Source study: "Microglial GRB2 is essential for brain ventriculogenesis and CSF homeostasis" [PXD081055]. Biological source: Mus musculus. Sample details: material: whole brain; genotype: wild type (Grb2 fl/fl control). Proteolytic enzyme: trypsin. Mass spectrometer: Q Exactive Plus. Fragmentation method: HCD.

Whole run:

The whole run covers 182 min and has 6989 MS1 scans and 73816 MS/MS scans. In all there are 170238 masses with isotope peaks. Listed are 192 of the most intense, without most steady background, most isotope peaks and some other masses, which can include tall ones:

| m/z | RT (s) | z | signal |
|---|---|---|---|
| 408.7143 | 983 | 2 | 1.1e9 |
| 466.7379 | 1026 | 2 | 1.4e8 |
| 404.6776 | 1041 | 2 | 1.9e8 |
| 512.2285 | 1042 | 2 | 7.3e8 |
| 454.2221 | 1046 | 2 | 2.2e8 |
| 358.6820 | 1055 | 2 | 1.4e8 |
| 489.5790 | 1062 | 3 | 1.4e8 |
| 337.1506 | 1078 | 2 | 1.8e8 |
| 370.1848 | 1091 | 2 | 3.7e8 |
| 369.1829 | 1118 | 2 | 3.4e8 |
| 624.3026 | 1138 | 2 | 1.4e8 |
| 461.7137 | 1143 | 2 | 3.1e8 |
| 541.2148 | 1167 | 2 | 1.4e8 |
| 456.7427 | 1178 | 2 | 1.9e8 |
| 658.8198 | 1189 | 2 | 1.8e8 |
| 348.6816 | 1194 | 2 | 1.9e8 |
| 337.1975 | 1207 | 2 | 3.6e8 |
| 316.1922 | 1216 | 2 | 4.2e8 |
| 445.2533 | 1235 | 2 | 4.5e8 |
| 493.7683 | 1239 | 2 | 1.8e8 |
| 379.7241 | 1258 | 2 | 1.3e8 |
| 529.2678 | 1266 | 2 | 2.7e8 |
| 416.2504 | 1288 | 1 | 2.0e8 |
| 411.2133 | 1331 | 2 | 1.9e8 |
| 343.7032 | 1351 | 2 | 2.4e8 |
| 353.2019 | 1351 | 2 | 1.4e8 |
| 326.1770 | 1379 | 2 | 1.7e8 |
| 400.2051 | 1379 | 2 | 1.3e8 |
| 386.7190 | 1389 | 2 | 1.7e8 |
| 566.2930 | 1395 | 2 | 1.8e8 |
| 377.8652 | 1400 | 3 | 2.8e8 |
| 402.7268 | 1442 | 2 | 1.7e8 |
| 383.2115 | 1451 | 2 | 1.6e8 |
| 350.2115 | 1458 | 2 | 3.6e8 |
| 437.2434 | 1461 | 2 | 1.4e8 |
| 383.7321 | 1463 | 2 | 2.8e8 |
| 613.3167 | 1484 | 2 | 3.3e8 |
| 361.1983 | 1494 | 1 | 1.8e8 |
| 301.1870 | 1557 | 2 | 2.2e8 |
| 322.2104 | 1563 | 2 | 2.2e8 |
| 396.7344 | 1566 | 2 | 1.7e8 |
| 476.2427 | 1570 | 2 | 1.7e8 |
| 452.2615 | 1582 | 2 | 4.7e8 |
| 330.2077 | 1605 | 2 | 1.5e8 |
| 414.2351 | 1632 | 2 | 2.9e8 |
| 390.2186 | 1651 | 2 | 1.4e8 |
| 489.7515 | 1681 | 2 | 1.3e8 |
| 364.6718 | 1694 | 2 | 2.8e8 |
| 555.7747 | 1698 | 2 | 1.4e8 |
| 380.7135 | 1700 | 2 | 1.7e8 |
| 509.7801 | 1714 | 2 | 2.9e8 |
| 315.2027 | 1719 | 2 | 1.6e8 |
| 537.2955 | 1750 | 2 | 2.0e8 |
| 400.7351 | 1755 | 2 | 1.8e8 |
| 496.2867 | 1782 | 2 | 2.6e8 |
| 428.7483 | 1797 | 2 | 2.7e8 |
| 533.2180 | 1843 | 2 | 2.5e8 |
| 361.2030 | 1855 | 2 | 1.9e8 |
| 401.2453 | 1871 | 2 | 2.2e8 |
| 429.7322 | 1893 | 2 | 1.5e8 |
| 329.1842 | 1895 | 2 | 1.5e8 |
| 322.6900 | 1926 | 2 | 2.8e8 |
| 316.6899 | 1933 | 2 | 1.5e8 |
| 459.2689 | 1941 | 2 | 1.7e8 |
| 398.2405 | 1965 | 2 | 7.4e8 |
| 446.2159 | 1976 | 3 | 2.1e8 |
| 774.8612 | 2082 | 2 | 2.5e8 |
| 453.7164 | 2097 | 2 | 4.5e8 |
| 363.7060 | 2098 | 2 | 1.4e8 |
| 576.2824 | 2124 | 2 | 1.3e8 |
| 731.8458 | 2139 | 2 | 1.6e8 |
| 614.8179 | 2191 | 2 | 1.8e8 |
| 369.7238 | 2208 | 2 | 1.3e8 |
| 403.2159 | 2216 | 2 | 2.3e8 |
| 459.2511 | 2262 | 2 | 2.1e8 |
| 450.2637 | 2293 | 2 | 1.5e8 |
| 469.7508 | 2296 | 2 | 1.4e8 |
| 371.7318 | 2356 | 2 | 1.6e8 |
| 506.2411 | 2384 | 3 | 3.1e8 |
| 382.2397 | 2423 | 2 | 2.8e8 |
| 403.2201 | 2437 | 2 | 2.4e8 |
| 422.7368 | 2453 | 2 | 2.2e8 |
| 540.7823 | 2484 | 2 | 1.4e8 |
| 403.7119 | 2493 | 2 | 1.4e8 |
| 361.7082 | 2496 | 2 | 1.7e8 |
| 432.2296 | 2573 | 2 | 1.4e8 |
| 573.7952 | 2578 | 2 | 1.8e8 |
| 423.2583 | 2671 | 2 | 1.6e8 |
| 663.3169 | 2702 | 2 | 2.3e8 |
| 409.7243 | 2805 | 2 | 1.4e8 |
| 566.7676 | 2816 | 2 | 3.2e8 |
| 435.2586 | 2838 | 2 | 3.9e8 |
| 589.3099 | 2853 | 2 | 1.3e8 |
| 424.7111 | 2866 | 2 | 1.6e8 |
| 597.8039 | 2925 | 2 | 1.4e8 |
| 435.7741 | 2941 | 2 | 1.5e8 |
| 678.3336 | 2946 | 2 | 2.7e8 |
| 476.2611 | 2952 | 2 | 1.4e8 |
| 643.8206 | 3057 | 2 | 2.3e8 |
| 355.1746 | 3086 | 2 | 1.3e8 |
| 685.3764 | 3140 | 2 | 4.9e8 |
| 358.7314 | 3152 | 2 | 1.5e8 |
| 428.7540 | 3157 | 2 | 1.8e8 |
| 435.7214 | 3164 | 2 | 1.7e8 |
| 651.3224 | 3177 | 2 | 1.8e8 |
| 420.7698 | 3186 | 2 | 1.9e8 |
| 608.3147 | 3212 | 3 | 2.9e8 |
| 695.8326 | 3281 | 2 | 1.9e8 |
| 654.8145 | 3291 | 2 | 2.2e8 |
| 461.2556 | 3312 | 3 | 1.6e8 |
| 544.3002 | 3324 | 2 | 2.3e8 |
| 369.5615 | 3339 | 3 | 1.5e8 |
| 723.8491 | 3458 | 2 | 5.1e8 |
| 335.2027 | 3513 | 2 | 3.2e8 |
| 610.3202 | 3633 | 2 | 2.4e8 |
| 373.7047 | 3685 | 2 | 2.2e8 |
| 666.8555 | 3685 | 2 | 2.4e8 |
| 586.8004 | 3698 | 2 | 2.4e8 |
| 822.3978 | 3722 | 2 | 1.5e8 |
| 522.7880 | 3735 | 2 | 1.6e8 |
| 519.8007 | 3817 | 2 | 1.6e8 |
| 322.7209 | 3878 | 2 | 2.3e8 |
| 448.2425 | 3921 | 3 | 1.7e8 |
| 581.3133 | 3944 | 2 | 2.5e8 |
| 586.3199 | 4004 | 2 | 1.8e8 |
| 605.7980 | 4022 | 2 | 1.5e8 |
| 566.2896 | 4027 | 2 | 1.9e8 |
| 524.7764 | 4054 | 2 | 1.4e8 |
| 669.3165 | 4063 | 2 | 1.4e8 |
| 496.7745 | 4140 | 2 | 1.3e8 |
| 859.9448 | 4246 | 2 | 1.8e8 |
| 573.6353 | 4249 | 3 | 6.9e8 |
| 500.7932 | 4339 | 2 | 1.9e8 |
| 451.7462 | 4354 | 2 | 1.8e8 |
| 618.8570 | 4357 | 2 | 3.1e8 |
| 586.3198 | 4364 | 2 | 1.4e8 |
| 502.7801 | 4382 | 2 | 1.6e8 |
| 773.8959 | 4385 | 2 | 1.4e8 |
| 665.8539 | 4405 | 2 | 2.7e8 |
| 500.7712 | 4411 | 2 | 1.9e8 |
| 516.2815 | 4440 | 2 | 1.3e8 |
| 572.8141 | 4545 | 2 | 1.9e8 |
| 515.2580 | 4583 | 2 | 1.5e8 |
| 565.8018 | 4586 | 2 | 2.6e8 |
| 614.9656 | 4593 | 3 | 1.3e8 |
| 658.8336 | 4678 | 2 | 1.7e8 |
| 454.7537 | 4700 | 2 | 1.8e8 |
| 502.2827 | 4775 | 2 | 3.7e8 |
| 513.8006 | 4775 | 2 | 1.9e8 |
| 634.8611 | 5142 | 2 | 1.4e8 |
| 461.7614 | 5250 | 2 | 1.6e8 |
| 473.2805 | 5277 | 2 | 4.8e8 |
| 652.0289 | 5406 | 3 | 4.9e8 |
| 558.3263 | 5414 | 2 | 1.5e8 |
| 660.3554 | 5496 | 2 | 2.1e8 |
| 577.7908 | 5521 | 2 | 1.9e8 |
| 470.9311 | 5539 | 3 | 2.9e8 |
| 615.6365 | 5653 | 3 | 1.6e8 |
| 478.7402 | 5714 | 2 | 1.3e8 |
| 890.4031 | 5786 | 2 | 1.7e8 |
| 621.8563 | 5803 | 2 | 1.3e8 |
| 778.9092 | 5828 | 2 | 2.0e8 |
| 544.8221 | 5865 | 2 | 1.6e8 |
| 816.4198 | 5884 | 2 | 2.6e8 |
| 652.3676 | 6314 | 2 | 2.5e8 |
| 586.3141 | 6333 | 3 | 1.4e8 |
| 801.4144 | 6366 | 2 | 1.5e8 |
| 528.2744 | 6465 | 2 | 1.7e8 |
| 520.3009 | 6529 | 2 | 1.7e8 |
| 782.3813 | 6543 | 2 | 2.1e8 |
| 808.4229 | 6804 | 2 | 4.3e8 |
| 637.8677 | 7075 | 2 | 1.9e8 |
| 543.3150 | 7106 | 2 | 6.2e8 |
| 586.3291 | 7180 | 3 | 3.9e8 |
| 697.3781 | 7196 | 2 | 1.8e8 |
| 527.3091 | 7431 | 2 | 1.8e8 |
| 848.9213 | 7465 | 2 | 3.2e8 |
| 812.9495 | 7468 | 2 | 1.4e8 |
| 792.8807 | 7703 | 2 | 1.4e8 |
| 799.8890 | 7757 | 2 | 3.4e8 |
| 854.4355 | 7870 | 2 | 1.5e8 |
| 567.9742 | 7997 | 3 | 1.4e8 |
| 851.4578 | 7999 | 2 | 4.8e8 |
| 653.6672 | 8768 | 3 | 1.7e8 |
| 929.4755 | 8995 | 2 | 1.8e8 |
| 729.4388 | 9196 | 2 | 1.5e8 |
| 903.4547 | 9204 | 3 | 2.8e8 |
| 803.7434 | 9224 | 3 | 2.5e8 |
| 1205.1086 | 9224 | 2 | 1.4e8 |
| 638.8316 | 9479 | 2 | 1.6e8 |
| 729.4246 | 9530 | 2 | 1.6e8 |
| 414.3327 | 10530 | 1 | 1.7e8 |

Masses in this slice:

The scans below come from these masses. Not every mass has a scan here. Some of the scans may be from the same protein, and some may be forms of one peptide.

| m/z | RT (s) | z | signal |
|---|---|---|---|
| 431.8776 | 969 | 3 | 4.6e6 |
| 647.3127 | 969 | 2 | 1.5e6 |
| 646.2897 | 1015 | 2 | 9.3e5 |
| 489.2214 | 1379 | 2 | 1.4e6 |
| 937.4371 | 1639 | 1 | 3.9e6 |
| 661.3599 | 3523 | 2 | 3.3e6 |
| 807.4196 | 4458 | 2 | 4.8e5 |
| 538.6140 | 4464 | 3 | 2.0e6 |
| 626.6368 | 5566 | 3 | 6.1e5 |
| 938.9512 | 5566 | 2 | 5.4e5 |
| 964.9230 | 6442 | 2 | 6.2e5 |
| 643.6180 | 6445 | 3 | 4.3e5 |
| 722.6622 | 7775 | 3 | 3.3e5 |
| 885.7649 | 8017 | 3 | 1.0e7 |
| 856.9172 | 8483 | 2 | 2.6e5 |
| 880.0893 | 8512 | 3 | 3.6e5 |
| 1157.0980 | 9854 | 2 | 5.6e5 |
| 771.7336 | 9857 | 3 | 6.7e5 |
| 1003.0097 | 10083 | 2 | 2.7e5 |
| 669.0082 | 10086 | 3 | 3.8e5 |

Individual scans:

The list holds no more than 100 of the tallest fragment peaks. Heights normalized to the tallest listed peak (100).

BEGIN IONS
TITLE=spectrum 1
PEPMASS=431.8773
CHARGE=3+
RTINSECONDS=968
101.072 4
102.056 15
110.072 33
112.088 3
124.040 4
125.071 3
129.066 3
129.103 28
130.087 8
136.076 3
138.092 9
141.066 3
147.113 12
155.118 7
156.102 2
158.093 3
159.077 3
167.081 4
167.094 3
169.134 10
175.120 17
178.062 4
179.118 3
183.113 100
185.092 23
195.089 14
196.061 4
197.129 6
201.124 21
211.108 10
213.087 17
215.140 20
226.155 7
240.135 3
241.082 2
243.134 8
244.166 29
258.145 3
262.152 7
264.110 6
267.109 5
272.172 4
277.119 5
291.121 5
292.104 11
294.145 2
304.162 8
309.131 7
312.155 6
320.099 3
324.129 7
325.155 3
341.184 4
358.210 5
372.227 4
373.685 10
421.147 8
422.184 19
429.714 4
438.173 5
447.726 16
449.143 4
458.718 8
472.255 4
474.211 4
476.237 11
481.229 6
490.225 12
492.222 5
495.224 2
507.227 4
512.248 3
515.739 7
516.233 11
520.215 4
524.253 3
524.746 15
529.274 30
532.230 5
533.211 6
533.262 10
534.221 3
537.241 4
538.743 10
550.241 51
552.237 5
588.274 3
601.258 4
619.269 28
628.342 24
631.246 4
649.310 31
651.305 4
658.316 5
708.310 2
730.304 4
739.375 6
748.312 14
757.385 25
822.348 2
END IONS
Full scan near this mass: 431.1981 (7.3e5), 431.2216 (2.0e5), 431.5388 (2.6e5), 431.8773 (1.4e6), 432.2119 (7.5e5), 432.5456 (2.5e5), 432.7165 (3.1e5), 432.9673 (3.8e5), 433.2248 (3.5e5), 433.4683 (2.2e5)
Peptide: EVNGHEVGNNPK (confidence 0.99)
Protein: Protein PALS2 (Pals2, Q9JLB0)
Matched peaks: 102.056 a1; 110.072 Imm-H; 129.103 y1-H2O; 130.087 y1-NH3; 147.113 y1; 201.124 a2; 211.108 b2-H2O; 226.155 y2-H2O; 244.166 y2; 309.131 NGH internal; 324.129 GHE internal; 325.155 b3-H2O; 341.184 y3-NH3; 358.210 y3; 438.173 NGHE internal; 447.726 y8++; 472.255 y4; 476.237 y9++; 512.248 y5-NH3; 520.215 b5-NH3; 524.253 y10-H2O++; 524.746 y10-NH3++; 529.274 y5; 533.262 y10++; 537.241 b5; 628.342 y6; 739.375 y7-H2O; 757.385 y7

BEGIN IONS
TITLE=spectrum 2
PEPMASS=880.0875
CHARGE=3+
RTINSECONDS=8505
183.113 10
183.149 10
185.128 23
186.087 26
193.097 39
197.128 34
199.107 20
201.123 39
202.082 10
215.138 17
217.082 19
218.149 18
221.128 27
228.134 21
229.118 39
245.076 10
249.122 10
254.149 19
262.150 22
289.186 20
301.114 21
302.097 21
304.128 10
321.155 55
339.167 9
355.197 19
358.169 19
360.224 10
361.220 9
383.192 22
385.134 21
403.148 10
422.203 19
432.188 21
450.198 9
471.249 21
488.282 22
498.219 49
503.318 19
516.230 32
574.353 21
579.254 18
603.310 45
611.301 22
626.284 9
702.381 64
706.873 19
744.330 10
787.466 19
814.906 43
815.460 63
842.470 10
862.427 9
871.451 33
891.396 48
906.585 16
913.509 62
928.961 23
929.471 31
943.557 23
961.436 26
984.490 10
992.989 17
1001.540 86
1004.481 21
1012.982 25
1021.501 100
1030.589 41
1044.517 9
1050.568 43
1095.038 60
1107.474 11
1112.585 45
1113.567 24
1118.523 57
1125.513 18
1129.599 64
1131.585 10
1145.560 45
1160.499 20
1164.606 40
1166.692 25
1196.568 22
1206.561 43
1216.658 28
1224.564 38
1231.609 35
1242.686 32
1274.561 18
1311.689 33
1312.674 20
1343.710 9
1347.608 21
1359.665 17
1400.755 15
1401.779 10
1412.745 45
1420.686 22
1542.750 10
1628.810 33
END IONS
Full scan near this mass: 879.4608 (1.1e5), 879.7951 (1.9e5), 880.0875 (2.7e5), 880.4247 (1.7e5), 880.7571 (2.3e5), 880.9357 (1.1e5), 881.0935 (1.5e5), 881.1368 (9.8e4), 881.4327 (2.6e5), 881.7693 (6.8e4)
Peptide: GAGYTFGQDISETFNHAN(-nh3)GLTLVSR (confidence 0.70) / none of these (confidence 0.30)
Protein: Serine/threonine-protein phosphatase 2A catalytic subunit alpha isoform (Ppp2ca, P63330) (or a close relative), if the peptide is right
Matched peaks: 186.087 b3; 262.150 y2; 301.114 GQD internal; 339.167 AN(-nh3)GL internal; 361.220 y3; 422.203 a5; 432.188 b5-H2O; 450.198 b5; 579.254 b6-H2O; 706.873 y13++; 814.906 y15++; 842.470 y8; 871.451 y16++; 913.509 y9; 928.961 y17++; 984.490 y18-NH3++; 992.989 y18++; 1012.982 y19-NH3++; 1021.501 y19++; 1050.568 y10; 1095.038 y20++; 1145.560 y21++; 1164.606 y11; 1311.689 y12; 1412.745 y13; 1628.810 y15

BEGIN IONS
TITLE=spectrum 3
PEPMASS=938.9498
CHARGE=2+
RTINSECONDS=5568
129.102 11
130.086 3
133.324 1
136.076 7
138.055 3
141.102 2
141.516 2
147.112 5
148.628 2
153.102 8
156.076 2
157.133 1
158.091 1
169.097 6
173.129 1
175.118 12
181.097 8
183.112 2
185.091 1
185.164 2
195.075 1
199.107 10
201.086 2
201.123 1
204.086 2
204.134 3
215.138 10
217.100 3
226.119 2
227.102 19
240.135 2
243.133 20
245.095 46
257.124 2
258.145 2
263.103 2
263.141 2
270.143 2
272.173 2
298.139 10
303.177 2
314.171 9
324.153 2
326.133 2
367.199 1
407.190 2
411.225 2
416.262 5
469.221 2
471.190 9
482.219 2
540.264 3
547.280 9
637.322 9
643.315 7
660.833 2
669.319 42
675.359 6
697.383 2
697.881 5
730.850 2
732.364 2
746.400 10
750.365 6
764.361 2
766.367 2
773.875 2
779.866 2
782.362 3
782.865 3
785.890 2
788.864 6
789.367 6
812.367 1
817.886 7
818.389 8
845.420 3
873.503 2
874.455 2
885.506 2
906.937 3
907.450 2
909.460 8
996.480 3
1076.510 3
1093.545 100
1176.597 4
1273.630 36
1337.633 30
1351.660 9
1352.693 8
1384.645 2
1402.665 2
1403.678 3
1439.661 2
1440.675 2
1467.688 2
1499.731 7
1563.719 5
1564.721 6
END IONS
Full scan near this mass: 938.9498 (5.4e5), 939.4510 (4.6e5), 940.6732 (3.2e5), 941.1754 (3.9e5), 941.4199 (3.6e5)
Peptide: LEAPEPM(ox)PSYAQMLQR (confidence 0.99)
Protein: Ceramide synthase 1 (Cers1, P27545)
Matched peaks: 136.076 Imm-Y; 141.102 AP-CO internal; 158.091 y1-NH3; 169.097 AP internal; 175.118 y1; 185.091 PS internal; 199.107 PE-CO internal; 201.086 EA internal; 215.138 a2; 217.100 PM(ox)-CO internal; 227.102 PE internal; 243.133 b2; 245.095 PM(ox) internal; 298.139 EAP internal; 303.177 y2; 314.171 b3; 324.153 PEP internal; 411.225 b4; 416.262 y3; 471.190 PEPM(ox) internal; 540.264 b5; 547.280 y9++; 637.322 b6; 669.319 y11++; 675.359 y5; 746.400 y6; 750.365 y13-CH4SO++; 782.362 y13++; 782.865 y13++ M+1; 785.890 y14-CH4SO++; 817.886 y14++; 818.389 y14++ M+1; 909.460 y7; 996.480 y8; 1076.510 y9-NH3; 1093.545 y9; 1273.630 y11-CH4SO; 1337.633 y11; 1499.731 y13-CH4SO; 1563.719 y13; 1564.721 y13 M+1

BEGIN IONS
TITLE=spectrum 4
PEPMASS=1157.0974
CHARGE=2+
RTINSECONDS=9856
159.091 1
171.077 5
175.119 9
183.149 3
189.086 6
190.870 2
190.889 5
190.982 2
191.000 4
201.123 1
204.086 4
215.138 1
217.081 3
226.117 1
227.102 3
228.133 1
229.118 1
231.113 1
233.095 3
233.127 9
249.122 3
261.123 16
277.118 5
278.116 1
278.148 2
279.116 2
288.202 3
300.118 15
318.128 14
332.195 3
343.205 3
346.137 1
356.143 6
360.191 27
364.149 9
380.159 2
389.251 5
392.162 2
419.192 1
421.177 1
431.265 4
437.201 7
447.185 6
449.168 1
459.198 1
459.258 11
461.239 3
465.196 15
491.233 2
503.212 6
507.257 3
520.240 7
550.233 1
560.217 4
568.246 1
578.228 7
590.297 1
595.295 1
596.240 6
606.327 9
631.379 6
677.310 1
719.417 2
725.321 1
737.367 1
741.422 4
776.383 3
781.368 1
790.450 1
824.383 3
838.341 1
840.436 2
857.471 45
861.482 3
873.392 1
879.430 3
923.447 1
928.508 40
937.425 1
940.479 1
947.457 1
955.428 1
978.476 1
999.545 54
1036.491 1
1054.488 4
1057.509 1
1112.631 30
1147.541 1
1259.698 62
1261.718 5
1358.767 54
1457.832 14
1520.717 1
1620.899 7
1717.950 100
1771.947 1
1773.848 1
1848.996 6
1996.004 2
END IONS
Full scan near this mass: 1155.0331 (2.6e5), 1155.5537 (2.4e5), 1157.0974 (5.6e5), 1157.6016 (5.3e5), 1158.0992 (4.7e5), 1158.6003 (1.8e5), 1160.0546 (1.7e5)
Peptide: TSEFMPYVVFIAAPELETLR (confidence 0.99)
Protein: Protein PALS2 (Pals2, Q9JLB0)
Matched peaks: 171.077 b2-H2O; 175.119 y1; 189.086 b2; 215.138 TL internal; 217.081 SE internal; 227.102 PE internal; 233.127 PY-CO internal; 249.122 EF-CO internal; 261.123 PY internal; 277.118 EF internal; 279.116 FM internal; 288.202 y2; 300.118 b3-H2O; 318.128 b3; 332.195 FIA internal; 346.137 SEF-H2O internal; 360.191 PYV internal; 364.149 SEF internal; 389.251 y3; 392.162 MPY internal; 431.265 VFIA internal; 437.201 a4; 447.185 b4-H2O; 459.258 PYVV internal; 465.196 b4; 491.233 MPYV internal; 568.246 a5; 578.228 b5-H2O; 596.240 b5; 606.327 PYVVF internal; 631.379 y5; 719.417 PYVVFI internal; 838.341 b7-H2O; 840.436 y7-NH3; 857.471 y7; 928.508 y8; 955.428 b8; 999.545 y9; 1036.491 b9-H2O; 1054.488 b9; 1112.631 y10; 1259.698 y11; 1358.767 y12; 1457.832 y13; 1620.899 y14; 1717.950 y15; 1848.996 y16

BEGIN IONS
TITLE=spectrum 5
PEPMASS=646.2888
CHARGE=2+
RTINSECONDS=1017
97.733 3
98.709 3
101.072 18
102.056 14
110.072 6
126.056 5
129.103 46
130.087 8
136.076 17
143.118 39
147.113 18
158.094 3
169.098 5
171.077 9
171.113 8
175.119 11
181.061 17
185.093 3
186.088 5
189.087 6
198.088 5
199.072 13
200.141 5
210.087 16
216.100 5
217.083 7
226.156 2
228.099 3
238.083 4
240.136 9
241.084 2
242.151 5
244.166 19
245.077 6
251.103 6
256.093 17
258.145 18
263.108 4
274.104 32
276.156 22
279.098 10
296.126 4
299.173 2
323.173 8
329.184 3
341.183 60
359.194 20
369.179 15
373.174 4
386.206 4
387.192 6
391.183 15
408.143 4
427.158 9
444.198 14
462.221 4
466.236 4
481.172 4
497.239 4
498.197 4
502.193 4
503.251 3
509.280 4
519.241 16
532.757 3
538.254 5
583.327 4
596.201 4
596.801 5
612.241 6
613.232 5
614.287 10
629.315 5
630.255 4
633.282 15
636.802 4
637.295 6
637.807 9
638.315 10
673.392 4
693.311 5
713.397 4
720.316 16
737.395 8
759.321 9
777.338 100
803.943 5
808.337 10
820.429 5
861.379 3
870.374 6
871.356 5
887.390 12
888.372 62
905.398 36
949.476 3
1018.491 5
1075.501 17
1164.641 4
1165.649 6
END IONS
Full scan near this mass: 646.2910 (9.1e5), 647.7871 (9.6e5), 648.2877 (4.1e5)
Peptide: ESGIQGSNGADEK (confidence 0.99)
Protein: Zinc transporter ZIP12 (Slc39a12, Q5FWH7)
Matched peaks: 101.072 Imm-Q; 102.056 a1; 129.103 y1-H2O; 130.087 y1-NH3; 143.118 GI-CO internal; 147.113 y1; 158.094 QG-CO internal; 171.113 GI internal; 186.088 QG internal; 189.087 a2; 199.072 b2-H2O; 217.083 b2; 242.151 IQ internal; 245.077 DE internal; 256.093 b3-H2O; 258.145 y2-H2O; 274.104 b3; 276.156 y2; 299.173 GIQ internal; 359.194 a4; 369.179 b4-H2O; 373.174 y3-H2O; 386.206 SGIQ internal; 387.192 b4; 391.183 y3; 444.198 y9-H2O++; 462.221 y4; 497.239 b5-H2O; 519.241 y5; 538.254 y11++; 633.282 y6; 637.295 precursor-H2O++; 720.316 y7; 759.321 y8-H2O; 777.338 y8; 887.390 y9-H2O; 888.372 y9-NH3; 905.398 y9; 1018.491 y10; 1075.501 y11

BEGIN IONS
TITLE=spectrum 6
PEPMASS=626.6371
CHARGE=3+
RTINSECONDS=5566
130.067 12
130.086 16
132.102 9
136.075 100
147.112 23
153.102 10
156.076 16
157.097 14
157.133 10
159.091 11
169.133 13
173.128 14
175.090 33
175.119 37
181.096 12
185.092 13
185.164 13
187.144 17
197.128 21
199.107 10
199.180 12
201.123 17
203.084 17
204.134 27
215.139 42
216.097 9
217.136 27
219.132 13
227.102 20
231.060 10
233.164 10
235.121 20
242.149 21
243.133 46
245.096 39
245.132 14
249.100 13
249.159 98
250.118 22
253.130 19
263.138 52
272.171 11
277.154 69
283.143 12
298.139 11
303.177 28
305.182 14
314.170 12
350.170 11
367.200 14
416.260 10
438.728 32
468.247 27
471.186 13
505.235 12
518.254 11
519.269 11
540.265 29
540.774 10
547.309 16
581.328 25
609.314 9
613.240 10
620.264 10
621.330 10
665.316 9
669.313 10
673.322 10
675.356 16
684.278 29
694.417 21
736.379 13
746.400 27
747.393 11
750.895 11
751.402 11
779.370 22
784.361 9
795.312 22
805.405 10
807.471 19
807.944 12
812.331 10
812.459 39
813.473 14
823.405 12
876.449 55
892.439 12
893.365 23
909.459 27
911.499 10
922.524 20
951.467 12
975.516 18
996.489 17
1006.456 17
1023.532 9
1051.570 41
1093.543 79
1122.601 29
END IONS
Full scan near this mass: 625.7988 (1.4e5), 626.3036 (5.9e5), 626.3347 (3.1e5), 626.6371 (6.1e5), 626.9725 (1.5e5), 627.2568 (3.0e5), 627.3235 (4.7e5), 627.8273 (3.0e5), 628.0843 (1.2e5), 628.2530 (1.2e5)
Peptide: LEAPEPM(ox)PSYAQMLQR via the M+1 peak (confidence 0.99)
Protein: Ceramide synthase 1 (Cers1, P27545)
Matched peaks: 136.075 Imm-Y; 175.119 y1; 215.139 a2; 243.133 b2; 298.139 EAP internal; 303.177 y2; 314.170 b3; 416.260 y3; 471.186 PEPM(ox) internal; 540.265 b5; 669.313 y11++; 675.356 y5; 746.400 y6; 892.439 y7-NH3; 909.459 y7; 996.489 y8; 1093.543 y9

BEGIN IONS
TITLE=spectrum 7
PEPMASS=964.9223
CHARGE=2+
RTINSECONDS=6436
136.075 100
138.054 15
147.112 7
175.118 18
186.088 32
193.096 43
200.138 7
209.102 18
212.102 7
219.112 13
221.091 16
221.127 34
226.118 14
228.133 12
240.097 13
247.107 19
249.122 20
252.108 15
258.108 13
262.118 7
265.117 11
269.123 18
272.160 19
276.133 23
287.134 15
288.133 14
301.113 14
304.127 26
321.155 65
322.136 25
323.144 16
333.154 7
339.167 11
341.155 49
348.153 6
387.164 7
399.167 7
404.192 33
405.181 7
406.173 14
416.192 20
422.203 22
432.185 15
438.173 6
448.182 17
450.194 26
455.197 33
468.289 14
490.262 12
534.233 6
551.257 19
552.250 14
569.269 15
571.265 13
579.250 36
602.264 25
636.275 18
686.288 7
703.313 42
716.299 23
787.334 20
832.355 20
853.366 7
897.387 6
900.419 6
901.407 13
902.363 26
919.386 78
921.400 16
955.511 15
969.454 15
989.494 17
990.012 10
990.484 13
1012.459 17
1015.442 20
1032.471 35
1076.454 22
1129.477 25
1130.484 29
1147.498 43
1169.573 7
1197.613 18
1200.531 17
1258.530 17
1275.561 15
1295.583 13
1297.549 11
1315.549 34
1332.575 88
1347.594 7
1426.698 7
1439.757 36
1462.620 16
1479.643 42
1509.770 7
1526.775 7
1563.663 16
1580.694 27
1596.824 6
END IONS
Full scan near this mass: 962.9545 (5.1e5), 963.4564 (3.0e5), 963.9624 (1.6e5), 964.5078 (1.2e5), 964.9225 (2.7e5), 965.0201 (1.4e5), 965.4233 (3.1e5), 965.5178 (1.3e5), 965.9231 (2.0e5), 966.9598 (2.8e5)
Peptide: GAGYTFGQDISETFNHAN (confidence 0.99)
Protein: Serine/threonine-protein phosphatase 2A catalytic subunit alpha isoform (Ppp2ca, P63330) (or a close relative)
Matched peaks: 136.075 Imm-Y; 186.088 b3; 193.096 GY-CO internal; 209.102 HA internal; 221.091 GY internal; 221.127 TF-CO internal; 247.107 YT-H2O internal; 249.122 TF internal; 252.108 NH internal; 262.118 FN internal; 265.117 YT internal; 301.113 GQD internal; 304.127 GYT-H2O internal; 322.136 GYT internal; 323.144 y3-H2O; 333.154 FGQ internal; 341.155 y3; 422.203 a5; 432.185 b5-H2O; 438.173 y4-NH3; 448.182 FGQD internal; 450.194 b5; 455.197 y4; 579.250 b6-H2O; 602.264 y5; 636.275 b7-H2O; 686.288 y6-NH3; 703.313 y6; 832.355 y7; 902.363 y8-NH3; 919.386 y8; 1015.442 y9-NH3; 1032.471 y9; 1129.477 y10-H2O; 1130.484 y10-H2O M+1; 1147.498 y10; 1258.530 y11-NH3; 1275.561 y11; 1315.549 y12-NH3; 1332.575 y12; 1462.620 y13-NH3; 1479.643 y13; 1563.663 y14-NH3; 1580.694 y14

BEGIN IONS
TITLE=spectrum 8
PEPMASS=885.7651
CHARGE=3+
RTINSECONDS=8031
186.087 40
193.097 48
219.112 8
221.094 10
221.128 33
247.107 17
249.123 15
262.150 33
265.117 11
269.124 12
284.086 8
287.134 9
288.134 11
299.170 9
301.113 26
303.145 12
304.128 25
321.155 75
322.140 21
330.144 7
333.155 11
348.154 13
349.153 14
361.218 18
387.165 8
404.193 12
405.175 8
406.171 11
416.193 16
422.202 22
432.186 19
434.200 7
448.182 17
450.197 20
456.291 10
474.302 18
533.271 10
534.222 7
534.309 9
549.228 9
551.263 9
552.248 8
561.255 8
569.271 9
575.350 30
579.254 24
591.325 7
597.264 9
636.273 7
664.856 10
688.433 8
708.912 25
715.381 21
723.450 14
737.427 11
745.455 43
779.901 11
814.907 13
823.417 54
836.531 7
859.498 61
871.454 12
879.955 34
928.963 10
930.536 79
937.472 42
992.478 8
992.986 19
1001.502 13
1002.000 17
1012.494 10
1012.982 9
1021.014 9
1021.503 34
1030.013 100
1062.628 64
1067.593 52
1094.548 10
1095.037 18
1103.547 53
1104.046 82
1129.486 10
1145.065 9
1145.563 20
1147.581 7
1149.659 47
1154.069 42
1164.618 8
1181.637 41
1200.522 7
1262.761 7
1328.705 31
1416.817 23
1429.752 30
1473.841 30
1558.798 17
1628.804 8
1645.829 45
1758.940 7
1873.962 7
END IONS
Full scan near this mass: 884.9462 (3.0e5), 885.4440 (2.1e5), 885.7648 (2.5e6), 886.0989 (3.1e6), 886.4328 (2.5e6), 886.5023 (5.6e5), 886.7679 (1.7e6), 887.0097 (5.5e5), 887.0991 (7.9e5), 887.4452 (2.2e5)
Relative to scan 7, the neutral mass is about 726.44 Da heavier. Recurring here: scan 7's b3 and b5. Moved by the same mass: that scan's y3 to 1067.593 (y10 here), y4 to 1181.637 (y11 here), y5 to 1328.705 (y12 here), y6 to 1429.752 (y13 here), y7 to 1558.798 (y14 here).
Peptide: GAGYTFGQDISETFNHANGLTLVSR (confidence 0.99)
Protein: Serine/threonine-protein phosphatase 2A catalytic subunit alpha isoform (Ppp2ca, P63330) (or a close relative)
Matched peaks: 186.087 b3; 193.097 GY-CO internal; 221.094 GY internal; 221.128 TF-CO internal; 247.107 YT-H2O internal; 249.123 TF internal; 262.150 y2; 265.117 YT internal; 301.113 GQD internal; 304.128 GYT-H2O internal; 321.155 a4; 322.140 GYT internal; 333.155 FGQ internal; 349.153 b4; 361.218 y3; 422.202 a5; 432.186 b5-H2O; 434.200 TFGQ internal; 448.182 FGQD internal; 450.197 b5; 456.291 y4-H2O; 474.302 y4; 569.271 a6; 575.350 y5; 579.254 b6-H2O; 591.325 y11++; 597.264 b6; 636.273 b7-H2O; 664.856 y12++; 688.433 y6; 715.381 y13++; 745.455 y7; 779.901 y14++; 814.907 y15-NH3++; 823.417 y15++; 859.498 y8; 879.955 y16++; 928.963 y17-NH3++; 930.536 y9; 937.472 y17++; 992.986 y18-NH3++; 1001.502 y18++; 1002.000 y18++ M+1; 1021.014 y19-H2O++; 1021.503 y19-NH3++; 1030.013 y19++; 1067.593 y10; 1094.548 y20-H2O++; 1095.037 y20-NH3++; 1103.547 y20++; 1104.046 y20++ M+1; 1145.065 y21-H2O++; 1145.563 y21-NH3++; 1154.069 y21++; 1164.618 y11-NH3; 1181.637 y11; 1328.705 y12; 1429.752 y13; 1558.798 y14; 1628.804 y15-NH3; 1645.829 y15

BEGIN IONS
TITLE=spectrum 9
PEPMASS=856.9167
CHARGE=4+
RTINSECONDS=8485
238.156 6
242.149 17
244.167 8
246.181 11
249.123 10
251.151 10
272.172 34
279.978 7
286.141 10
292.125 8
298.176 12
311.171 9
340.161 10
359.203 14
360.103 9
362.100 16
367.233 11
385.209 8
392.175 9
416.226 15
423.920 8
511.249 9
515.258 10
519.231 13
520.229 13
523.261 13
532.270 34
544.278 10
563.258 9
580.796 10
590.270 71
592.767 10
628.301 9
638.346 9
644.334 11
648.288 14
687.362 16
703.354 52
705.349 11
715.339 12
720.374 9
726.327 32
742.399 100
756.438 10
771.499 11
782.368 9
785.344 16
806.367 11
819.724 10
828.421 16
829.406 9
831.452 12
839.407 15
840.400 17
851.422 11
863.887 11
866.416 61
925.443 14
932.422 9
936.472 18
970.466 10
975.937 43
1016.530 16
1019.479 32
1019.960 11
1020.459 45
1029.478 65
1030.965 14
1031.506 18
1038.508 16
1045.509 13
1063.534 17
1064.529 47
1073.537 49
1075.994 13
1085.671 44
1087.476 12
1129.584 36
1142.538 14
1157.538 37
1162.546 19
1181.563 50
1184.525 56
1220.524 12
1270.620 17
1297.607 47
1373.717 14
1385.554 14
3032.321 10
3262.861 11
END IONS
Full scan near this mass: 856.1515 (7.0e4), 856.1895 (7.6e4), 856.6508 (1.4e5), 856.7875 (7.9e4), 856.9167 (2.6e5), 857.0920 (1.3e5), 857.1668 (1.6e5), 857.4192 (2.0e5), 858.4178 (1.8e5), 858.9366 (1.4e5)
Peptide: VSIHSLGHMTPILSPQNLLSC(cam)DTHHQQGC(cam)R via the M+1 peak (confidence 0.50) / VSIHSLGHMTPILSPQN(deam)LLSC(cam)DTHHQQGC(cam)R (confidence 0.20) / none of these (confidence 0.30)
Protein: Tubulointerstitial nephritis antigen-like (Tinagl1, Q99JR5), if the peptide is right
Matched peaks, assuming the first: 392.175 y3; 416.226 b8++; 520.229 y4; 523.261 b10-H2O++; 532.270 b10++; 580.796 b11++; 648.288 y5; 785.344 y6; 806.367 y13++; 831.452 b8; 975.937 y16++; 1063.534 b10; 1064.529 b10 M+1; 1075.994 y18++; 1385.554 y11

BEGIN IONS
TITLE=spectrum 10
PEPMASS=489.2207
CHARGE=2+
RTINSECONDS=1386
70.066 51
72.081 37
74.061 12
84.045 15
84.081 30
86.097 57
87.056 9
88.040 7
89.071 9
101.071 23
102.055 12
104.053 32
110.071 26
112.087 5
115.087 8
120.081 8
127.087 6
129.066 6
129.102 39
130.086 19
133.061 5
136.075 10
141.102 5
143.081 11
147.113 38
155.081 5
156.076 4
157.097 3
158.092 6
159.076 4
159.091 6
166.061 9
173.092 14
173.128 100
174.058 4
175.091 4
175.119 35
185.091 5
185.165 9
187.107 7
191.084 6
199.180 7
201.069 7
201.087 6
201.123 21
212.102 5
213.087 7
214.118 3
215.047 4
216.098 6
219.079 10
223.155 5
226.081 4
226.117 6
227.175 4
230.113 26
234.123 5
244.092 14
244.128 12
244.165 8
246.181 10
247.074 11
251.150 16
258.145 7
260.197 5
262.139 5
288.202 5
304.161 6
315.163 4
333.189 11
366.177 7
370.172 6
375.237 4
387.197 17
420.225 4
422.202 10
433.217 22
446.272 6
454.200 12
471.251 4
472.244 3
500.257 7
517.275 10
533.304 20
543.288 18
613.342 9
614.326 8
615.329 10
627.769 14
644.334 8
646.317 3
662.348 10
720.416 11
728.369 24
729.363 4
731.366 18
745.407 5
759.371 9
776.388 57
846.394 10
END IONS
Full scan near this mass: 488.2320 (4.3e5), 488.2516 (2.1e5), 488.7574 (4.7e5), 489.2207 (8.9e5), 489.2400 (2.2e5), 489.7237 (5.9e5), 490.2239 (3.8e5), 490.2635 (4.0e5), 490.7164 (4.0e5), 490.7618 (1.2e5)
Peptide: MDSTGVPDR (confidence 0.99)
Protein: Adenylate cyclase type 5 (Adcy5, P84309) (or a close relative)
Matched peaks: 70.066 Imm-P; 72.081 Imm-V; 74.061 Imm-T; 88.040 Imm-D; 104.053 Imm-M; 112.087 Imm-R-NH3; 158.092 y1-NH3; 175.119 y1; 219.079 a2; 247.074 b2; 258.145 TGV internal; 370.172 y3-NH3; 387.197 y3; 543.288 y5; 644.334 y6; 731.366 y7; 846.394 y8

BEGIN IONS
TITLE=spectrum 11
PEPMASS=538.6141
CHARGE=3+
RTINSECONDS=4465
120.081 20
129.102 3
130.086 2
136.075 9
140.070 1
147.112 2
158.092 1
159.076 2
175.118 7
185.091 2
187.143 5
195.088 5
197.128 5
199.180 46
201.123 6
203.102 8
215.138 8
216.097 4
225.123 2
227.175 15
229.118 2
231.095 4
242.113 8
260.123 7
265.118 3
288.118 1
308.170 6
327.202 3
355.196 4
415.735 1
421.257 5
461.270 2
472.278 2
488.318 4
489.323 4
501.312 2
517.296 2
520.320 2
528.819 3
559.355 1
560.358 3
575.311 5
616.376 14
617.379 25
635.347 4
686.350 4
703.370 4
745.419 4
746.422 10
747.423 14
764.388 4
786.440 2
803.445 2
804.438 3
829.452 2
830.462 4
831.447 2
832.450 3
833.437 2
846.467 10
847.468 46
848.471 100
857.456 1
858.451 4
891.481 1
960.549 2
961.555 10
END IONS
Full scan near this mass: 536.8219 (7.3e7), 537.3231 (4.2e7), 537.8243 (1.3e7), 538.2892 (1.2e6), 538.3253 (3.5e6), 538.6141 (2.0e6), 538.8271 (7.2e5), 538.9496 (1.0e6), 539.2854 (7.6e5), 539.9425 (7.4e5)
Peptide: GHILVDEFQNTNVK (confidence 0.90)
Protein: Glutathione reductase, mitochondrial (Gsr, P47791)
Matched peaks: 120.081 Imm-F; 129.102 y1-H2O; 130.086 y1-NH3; 147.112 y1; 195.088 b2; 308.170 b3; 421.257 b4; 461.270 y4; 520.320 b5; 575.311 y5; 635.347 b6; 686.350 y6-NH3; 703.370 y6; 764.388 b7

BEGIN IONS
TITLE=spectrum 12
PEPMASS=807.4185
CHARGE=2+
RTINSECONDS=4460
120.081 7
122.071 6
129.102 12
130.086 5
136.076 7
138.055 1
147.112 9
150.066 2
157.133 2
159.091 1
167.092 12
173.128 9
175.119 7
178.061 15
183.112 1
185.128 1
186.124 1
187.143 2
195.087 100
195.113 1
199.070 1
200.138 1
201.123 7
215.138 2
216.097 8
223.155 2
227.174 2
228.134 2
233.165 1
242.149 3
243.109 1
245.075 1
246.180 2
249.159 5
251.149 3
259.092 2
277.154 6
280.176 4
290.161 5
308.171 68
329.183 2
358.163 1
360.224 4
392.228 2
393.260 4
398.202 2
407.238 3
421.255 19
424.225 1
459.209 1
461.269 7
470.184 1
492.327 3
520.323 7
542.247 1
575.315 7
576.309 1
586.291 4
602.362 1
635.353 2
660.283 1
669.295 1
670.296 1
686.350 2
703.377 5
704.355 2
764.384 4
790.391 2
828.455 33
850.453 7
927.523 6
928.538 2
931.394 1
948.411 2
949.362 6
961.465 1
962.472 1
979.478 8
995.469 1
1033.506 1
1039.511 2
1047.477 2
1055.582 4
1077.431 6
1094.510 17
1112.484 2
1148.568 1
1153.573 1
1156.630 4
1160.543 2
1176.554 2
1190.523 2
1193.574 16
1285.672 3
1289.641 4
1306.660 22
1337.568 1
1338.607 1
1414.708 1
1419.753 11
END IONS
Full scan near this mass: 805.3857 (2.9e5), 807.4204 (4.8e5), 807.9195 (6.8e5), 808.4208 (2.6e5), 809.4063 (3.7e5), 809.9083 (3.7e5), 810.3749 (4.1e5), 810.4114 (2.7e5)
Same neutral mass as scan 11, in a different charge state and at about the same time. Recurring here: scan 11's b4, b5, b6, b7, y1, y4, y5 and y6.
Peptide: GHILVDEFQNTNVK (confidence 0.99)
Protein: Glutathione reductase, mitochondrial (Gsr, P47791)
Matched peaks: 120.081 Imm-F; 129.102 y1-H2O; 130.086 y1-NH3; 147.112 y1; 167.092 a2; 195.087 b2; 216.097 NT internal; 223.155 HI-CO internal; 227.174 IL internal; 243.109 QN internal; 245.075 DE internal; 246.180 y2; 251.149 HI internal; 280.176 a3; 290.161 b3-H2O; 308.171 b3; 360.224 y3; 393.260 a4; 421.255 b4; 461.269 y4; 492.327 a5; 520.323 b5; 575.315 y5; 635.353 b6; 686.350 y6-NH3; 703.377 y6; 764.384 b7; 850.453 y7; 961.465 y8-H2O; 962.472 y8-NH3; 979.478 y8; 1039.511 b9; 1094.510 y9; 1153.573 b10; 1176.554 y10-NH3; 1193.574 y10; 1289.641 y11-NH3; 1306.660 y11; 1419.753 y12

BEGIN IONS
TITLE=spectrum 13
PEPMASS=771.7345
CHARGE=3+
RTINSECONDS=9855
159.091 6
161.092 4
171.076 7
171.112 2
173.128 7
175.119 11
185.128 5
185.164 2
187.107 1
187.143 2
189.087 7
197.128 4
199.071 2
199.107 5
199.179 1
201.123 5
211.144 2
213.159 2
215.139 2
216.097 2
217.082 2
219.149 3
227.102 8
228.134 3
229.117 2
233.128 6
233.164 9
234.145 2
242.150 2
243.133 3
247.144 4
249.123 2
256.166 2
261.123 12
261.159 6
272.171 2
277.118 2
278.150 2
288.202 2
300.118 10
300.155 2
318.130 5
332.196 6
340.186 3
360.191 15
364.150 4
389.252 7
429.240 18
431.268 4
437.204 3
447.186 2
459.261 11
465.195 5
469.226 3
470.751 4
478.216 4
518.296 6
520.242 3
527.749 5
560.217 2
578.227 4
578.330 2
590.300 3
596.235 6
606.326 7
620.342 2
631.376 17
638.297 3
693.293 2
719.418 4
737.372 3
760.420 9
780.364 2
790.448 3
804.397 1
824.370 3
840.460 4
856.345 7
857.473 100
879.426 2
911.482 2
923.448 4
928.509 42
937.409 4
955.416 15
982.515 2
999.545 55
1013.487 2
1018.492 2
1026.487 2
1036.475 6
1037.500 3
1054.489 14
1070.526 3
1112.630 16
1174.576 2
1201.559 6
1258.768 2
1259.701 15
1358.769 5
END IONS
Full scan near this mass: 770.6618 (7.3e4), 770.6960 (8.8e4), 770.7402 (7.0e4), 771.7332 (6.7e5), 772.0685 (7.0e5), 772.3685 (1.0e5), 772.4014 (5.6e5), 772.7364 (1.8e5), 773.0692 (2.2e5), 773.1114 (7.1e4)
Same neutral mass as scan 4, in a different charge state and at about the same time. Recurring here: scan 4's y3, y5, y7, y8, y9, y10, y11 and y12.
Peptide: TSEFMPYVVFIAAPELETLR (confidence 0.99)
Protein: Protein PALS2 (Pals2, Q9JLB0)
Matched peaks: 161.092 a2; 171.076 b2-H2O; 175.119 y1; 185.128 IA internal; 187.143 TL-CO internal; 189.087 b2; 197.128 TL-H2O internal; 199.071 SE-H2O internal; 199.107 PE-CO internal; 215.139 TL internal; 217.082 SE internal; 219.149 VF-CO internal; 227.102 PE internal; 233.128 PY-CO internal; 233.164 FI-CO internal; 243.133 EL internal; 247.144 VF internal; 249.123 EF-CO internal; 256.166 IAA internal; 261.123 PY internal; 261.159 FI internal; 277.118 EF internal; 288.202 y2; 300.118 b3-H2O; 318.130 b3; 332.196 FIA internal; 340.186 PEL internal; 360.191 PYV internal; 364.150 SEF internal; 389.252 y3; 429.240 y7++; 431.268 VFIA internal; 437.204 a4; 447.186 b4-H2O; 459.261 PYVV internal; 465.195 b4; 469.226 PELE internal; 518.296 y4; 578.227 b5-H2O; 596.235 b5; 606.326 PYVVF internal; 631.376 y5; 693.293 b6; 760.420 y6; 856.345 b7; 857.473 y7; 911.482 y8-NH3; 928.509 y8; 937.409 b8-H2O; 955.416 b8; 982.515 y9-NH3; 999.545 y9; 1036.475 b9-H2O; 1054.489 b9; 1112.630 y10; 1201.559 b10; 1259.701 y11; 1358.769 y12

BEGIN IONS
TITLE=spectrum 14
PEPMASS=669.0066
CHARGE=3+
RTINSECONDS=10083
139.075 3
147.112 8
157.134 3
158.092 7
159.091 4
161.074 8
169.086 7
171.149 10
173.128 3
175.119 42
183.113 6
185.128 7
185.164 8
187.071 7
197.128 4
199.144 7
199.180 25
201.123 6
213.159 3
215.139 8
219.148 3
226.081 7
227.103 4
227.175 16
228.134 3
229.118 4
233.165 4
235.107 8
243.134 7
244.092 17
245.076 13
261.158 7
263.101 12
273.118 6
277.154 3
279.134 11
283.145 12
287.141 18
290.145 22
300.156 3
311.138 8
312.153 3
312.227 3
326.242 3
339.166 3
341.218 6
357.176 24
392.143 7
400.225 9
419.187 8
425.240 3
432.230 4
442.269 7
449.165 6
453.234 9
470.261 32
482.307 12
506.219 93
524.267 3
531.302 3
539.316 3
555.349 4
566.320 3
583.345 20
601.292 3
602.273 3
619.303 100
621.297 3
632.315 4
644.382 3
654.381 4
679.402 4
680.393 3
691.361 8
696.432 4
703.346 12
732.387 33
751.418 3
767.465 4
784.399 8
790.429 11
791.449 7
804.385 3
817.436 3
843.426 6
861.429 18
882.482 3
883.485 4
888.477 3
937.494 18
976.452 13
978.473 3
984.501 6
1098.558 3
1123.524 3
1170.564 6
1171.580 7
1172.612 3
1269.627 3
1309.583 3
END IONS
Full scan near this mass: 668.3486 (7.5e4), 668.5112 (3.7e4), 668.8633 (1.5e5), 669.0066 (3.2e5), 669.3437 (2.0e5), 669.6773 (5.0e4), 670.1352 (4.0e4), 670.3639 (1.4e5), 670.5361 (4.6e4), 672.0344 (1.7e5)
Peptide: LLNEIIADFDEIISEDR (confidence 0.99)
Protein: Adenylate cyclase type 5 (Adcy5, P84309)
Matched peaks: 157.134 IA-CO internal; 158.092 y1-NH3; 173.128 IS-CO internal; 175.119 y1; 183.113 IS-H2O internal; 185.128 IA internal; 187.071 AD internal; 199.180 a2; 201.123 IS internal; 215.139 EI-CO internal; 226.081 NE-H2O internal; 227.175 b2; 228.134 LN internal; 235.107 DF-CO internal; 243.134 EI internal; 244.092 NE internal; 245.076 DE internal; 263.101 DF internal; 273.118 y2-NH3; 290.145 y2; 300.156 IAD internal; 339.166 LNE-H2O internal; 341.218 b3; 357.176 LNE internal; 392.143 FDE internal; 419.187 y3; 442.269 a4; 449.165 ADFD internal; 453.234 b4-NH3; 470.261 b4; 506.219 y4; 555.349 a5; 566.320 b5-NH3; 583.345 b5; 601.292 y5-H2O; 602.273 y5-NH3; 619.303 y5; 679.402 b6-NH3; 696.432 b6; 732.387 y6; 767.465 b7; 843.426 y7-H2O; 861.429 y7; 976.452 y8; 1123.524 y9; 1309.583 y11

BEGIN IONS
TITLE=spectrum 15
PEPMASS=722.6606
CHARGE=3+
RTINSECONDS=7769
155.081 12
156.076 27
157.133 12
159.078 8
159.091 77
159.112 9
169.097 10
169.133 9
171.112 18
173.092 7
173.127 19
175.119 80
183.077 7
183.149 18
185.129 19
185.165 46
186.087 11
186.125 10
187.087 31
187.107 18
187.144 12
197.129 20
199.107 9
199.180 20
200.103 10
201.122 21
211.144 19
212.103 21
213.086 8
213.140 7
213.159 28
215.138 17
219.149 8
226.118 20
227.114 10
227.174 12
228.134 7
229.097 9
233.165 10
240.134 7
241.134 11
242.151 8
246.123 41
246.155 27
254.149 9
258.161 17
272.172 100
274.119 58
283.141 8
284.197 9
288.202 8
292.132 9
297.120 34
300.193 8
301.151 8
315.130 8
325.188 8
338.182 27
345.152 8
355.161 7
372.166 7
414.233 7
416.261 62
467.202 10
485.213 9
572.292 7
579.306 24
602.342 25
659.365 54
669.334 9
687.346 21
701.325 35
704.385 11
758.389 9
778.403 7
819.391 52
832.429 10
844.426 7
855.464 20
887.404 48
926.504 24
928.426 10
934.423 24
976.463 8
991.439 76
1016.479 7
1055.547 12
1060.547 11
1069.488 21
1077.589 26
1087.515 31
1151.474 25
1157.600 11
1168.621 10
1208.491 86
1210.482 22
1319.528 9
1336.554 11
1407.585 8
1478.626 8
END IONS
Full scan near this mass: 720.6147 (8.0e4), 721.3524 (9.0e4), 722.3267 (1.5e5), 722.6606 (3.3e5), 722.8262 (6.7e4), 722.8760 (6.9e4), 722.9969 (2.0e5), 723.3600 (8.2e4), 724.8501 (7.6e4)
Peptide: SWASALAAAQGC(cam)GDC(cam)GWGLAR via the M+1 peak (confidence 0.99)
Protein: Ceramide synthase 1 (Cers1, P27545)
Matched peaks: 159.091 Imm-W; 175.119 y1; 242.151 GLA internal; 246.123 a2; 246.155 y2; 274.119 b2; 345.152 b3; 416.261 y4; 485.213 b5-H2O; 602.342 y5; 659.365 y6; 669.334 b7-H2O; 687.346 b7; 758.389 b8; 819.391 y7; 934.423 y8; 991.439 y9; 1151.474 y10; 1208.491 y11; 1319.528 y12-NH3; 1336.554 y12; 1407.585 y13; 1478.626 y14

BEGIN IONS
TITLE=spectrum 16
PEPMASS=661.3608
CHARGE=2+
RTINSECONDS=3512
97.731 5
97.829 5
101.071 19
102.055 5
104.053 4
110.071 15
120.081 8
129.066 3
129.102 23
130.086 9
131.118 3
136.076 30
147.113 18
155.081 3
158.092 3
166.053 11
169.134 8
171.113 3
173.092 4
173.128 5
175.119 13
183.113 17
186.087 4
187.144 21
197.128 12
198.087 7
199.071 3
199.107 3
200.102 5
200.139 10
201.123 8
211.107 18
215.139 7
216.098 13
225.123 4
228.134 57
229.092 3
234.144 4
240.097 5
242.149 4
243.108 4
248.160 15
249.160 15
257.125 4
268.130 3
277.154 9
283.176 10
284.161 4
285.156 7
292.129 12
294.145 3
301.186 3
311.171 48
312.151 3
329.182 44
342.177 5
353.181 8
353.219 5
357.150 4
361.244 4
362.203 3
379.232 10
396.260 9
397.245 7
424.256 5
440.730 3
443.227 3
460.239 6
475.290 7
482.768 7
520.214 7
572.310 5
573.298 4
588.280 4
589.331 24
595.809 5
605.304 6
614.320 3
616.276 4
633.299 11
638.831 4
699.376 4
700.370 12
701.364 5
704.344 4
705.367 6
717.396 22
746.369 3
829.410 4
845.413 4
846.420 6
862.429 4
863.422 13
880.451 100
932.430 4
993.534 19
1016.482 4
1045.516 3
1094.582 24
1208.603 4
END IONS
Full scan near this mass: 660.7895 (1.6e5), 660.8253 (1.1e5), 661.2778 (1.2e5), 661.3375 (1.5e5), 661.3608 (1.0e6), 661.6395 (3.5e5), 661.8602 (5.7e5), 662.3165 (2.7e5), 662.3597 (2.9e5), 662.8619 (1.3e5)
Peptide: LNTIYQNNLTK (confidence 0.99)
Protein: Glutathione reductase, mitochondrial (Gsr, P47791)
Matched peaks: 101.071 Imm-Q; 129.102 y1-H2O; 130.086 y1-NH3; 136.076 Imm-Y; 147.113 y1; 187.144 TI-CO internal; 197.128 TI-H2O internal; 198.087 NT-H2O internal; 200.139 a2; 211.107 b2-NH3; 215.139 TI internal; 216.098 NT internal; 228.134 b2; 229.092 NN internal; 243.108 QN internal; 248.160 y2; 249.160 IY-CO internal; 277.154 IY internal; 292.129 YQ internal; 301.186 a3; 311.171 b3-H2O; 312.151 b3-NH3; 329.182 b3; 342.177 NNL internal; 357.150 QNN internal; 361.244 y3; 424.256 b4-H2O; 440.730 y7++; 443.227 NNLT internal; 475.290 y4; 520.214 YQNN internal; 589.331 y5; 595.809 y10-H2O++; 699.376 y6-H2O; 863.422 y7-NH3; 880.451 y7; 993.534 y8; 1094.582 y9

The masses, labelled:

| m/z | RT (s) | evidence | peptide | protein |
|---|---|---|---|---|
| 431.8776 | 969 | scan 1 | EVNGHEVGNNPK | Pals2 |
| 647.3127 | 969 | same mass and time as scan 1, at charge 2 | EVNGHEVGNNPK | Pals2 |
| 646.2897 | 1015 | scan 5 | ESGIQGSNGADEK | Slc39a12 |
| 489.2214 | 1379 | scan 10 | MDSTGVPDR | Adcy5 (or a close relative) |
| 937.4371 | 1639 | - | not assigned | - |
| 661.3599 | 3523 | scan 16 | LNTIYQNNLTK | Gsr |
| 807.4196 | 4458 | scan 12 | GHILVDEFQNTNVK | Gsr |
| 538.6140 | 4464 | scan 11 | GHILVDEFQNTNVK | Gsr |
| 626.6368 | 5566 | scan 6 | LEAPEPM(ox)PSYAQMLQR via the M+1 peak | Cers1 |
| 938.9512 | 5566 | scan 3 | LEAPEPM(ox)PSYAQMLQR | Cers1 |
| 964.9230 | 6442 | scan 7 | GAGYTFGQDISETFNHAN | Ppp2ca (or a close relative) |
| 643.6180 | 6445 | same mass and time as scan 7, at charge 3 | GAGYTFGQDISETFNHAN | Ppp2ca (or a close relative) |
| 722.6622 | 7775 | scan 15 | SWASALAAAQGC(cam)GDC(cam)GWGLAR via the M+1 peak | Cers1 |
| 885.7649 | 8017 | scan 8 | GAGYTFGQDISETFNHANGLTLVSR | Ppp2ca (or a close relative) |
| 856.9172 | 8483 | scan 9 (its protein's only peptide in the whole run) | VSIHSLGHMTPILSPQNLLSC(cam)DTHHQQGC(cam)R via the M+1 peak (uncertain) | Tinagl1, if the peptide is right (rests on one peptide) |
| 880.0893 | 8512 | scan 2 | GAGYTFGQDISETFNHAN(-nh3)GLTLVSR (uncertain) | Ppp2ca (or a close relative), if the peptide is right |
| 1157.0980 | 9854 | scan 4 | TSEFMPYVVFIAAPELETLR | Pals2 |
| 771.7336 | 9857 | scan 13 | TSEFMPYVVFIAAPELETLR | Pals2 |
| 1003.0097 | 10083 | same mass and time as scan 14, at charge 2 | LLNEIIADFDEIISEDR | Adcy5 |
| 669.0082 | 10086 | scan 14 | LLNEIIADFDEIISEDR | Adcy5 |

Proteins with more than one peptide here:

- Scans 1, 4 and 13: 2 peptides of Protein PALS2 (Pals2, Q9JLB0). These scans cover residues 176-187 and 459-478 of its 553 residues.
- Scans 3, 6 and 15: 2 peptides of Ceramide synthase 1 (Cers1, P27545). These scans cover residues 10-46 of its 350 residues.
- Scans 7 and 8: 2 peptides of Serine/threonine-protein phosphatase 2A catalytic subunit alpha isoform (Ppp2ca, P63330). These scans cover residues 215-239 of its 309 residues. Each could also come from a close relative. Scan 2 may belong here too.
- Scans 10 and 14: 2 peptides of Adenylate cyclase type 5 (Adcy5, P84309). These scans cover residues 1100-1116 and 1210-1218 of its 1262 residues. 1 of the peptides could also come from a close relative.
- Scans 11, 12 and 16: 2 peptides of Glutathione reductase, mitochondrial (Gsr, P47791). These scans cover residues 132-142 and 333-346 of its 500 residues.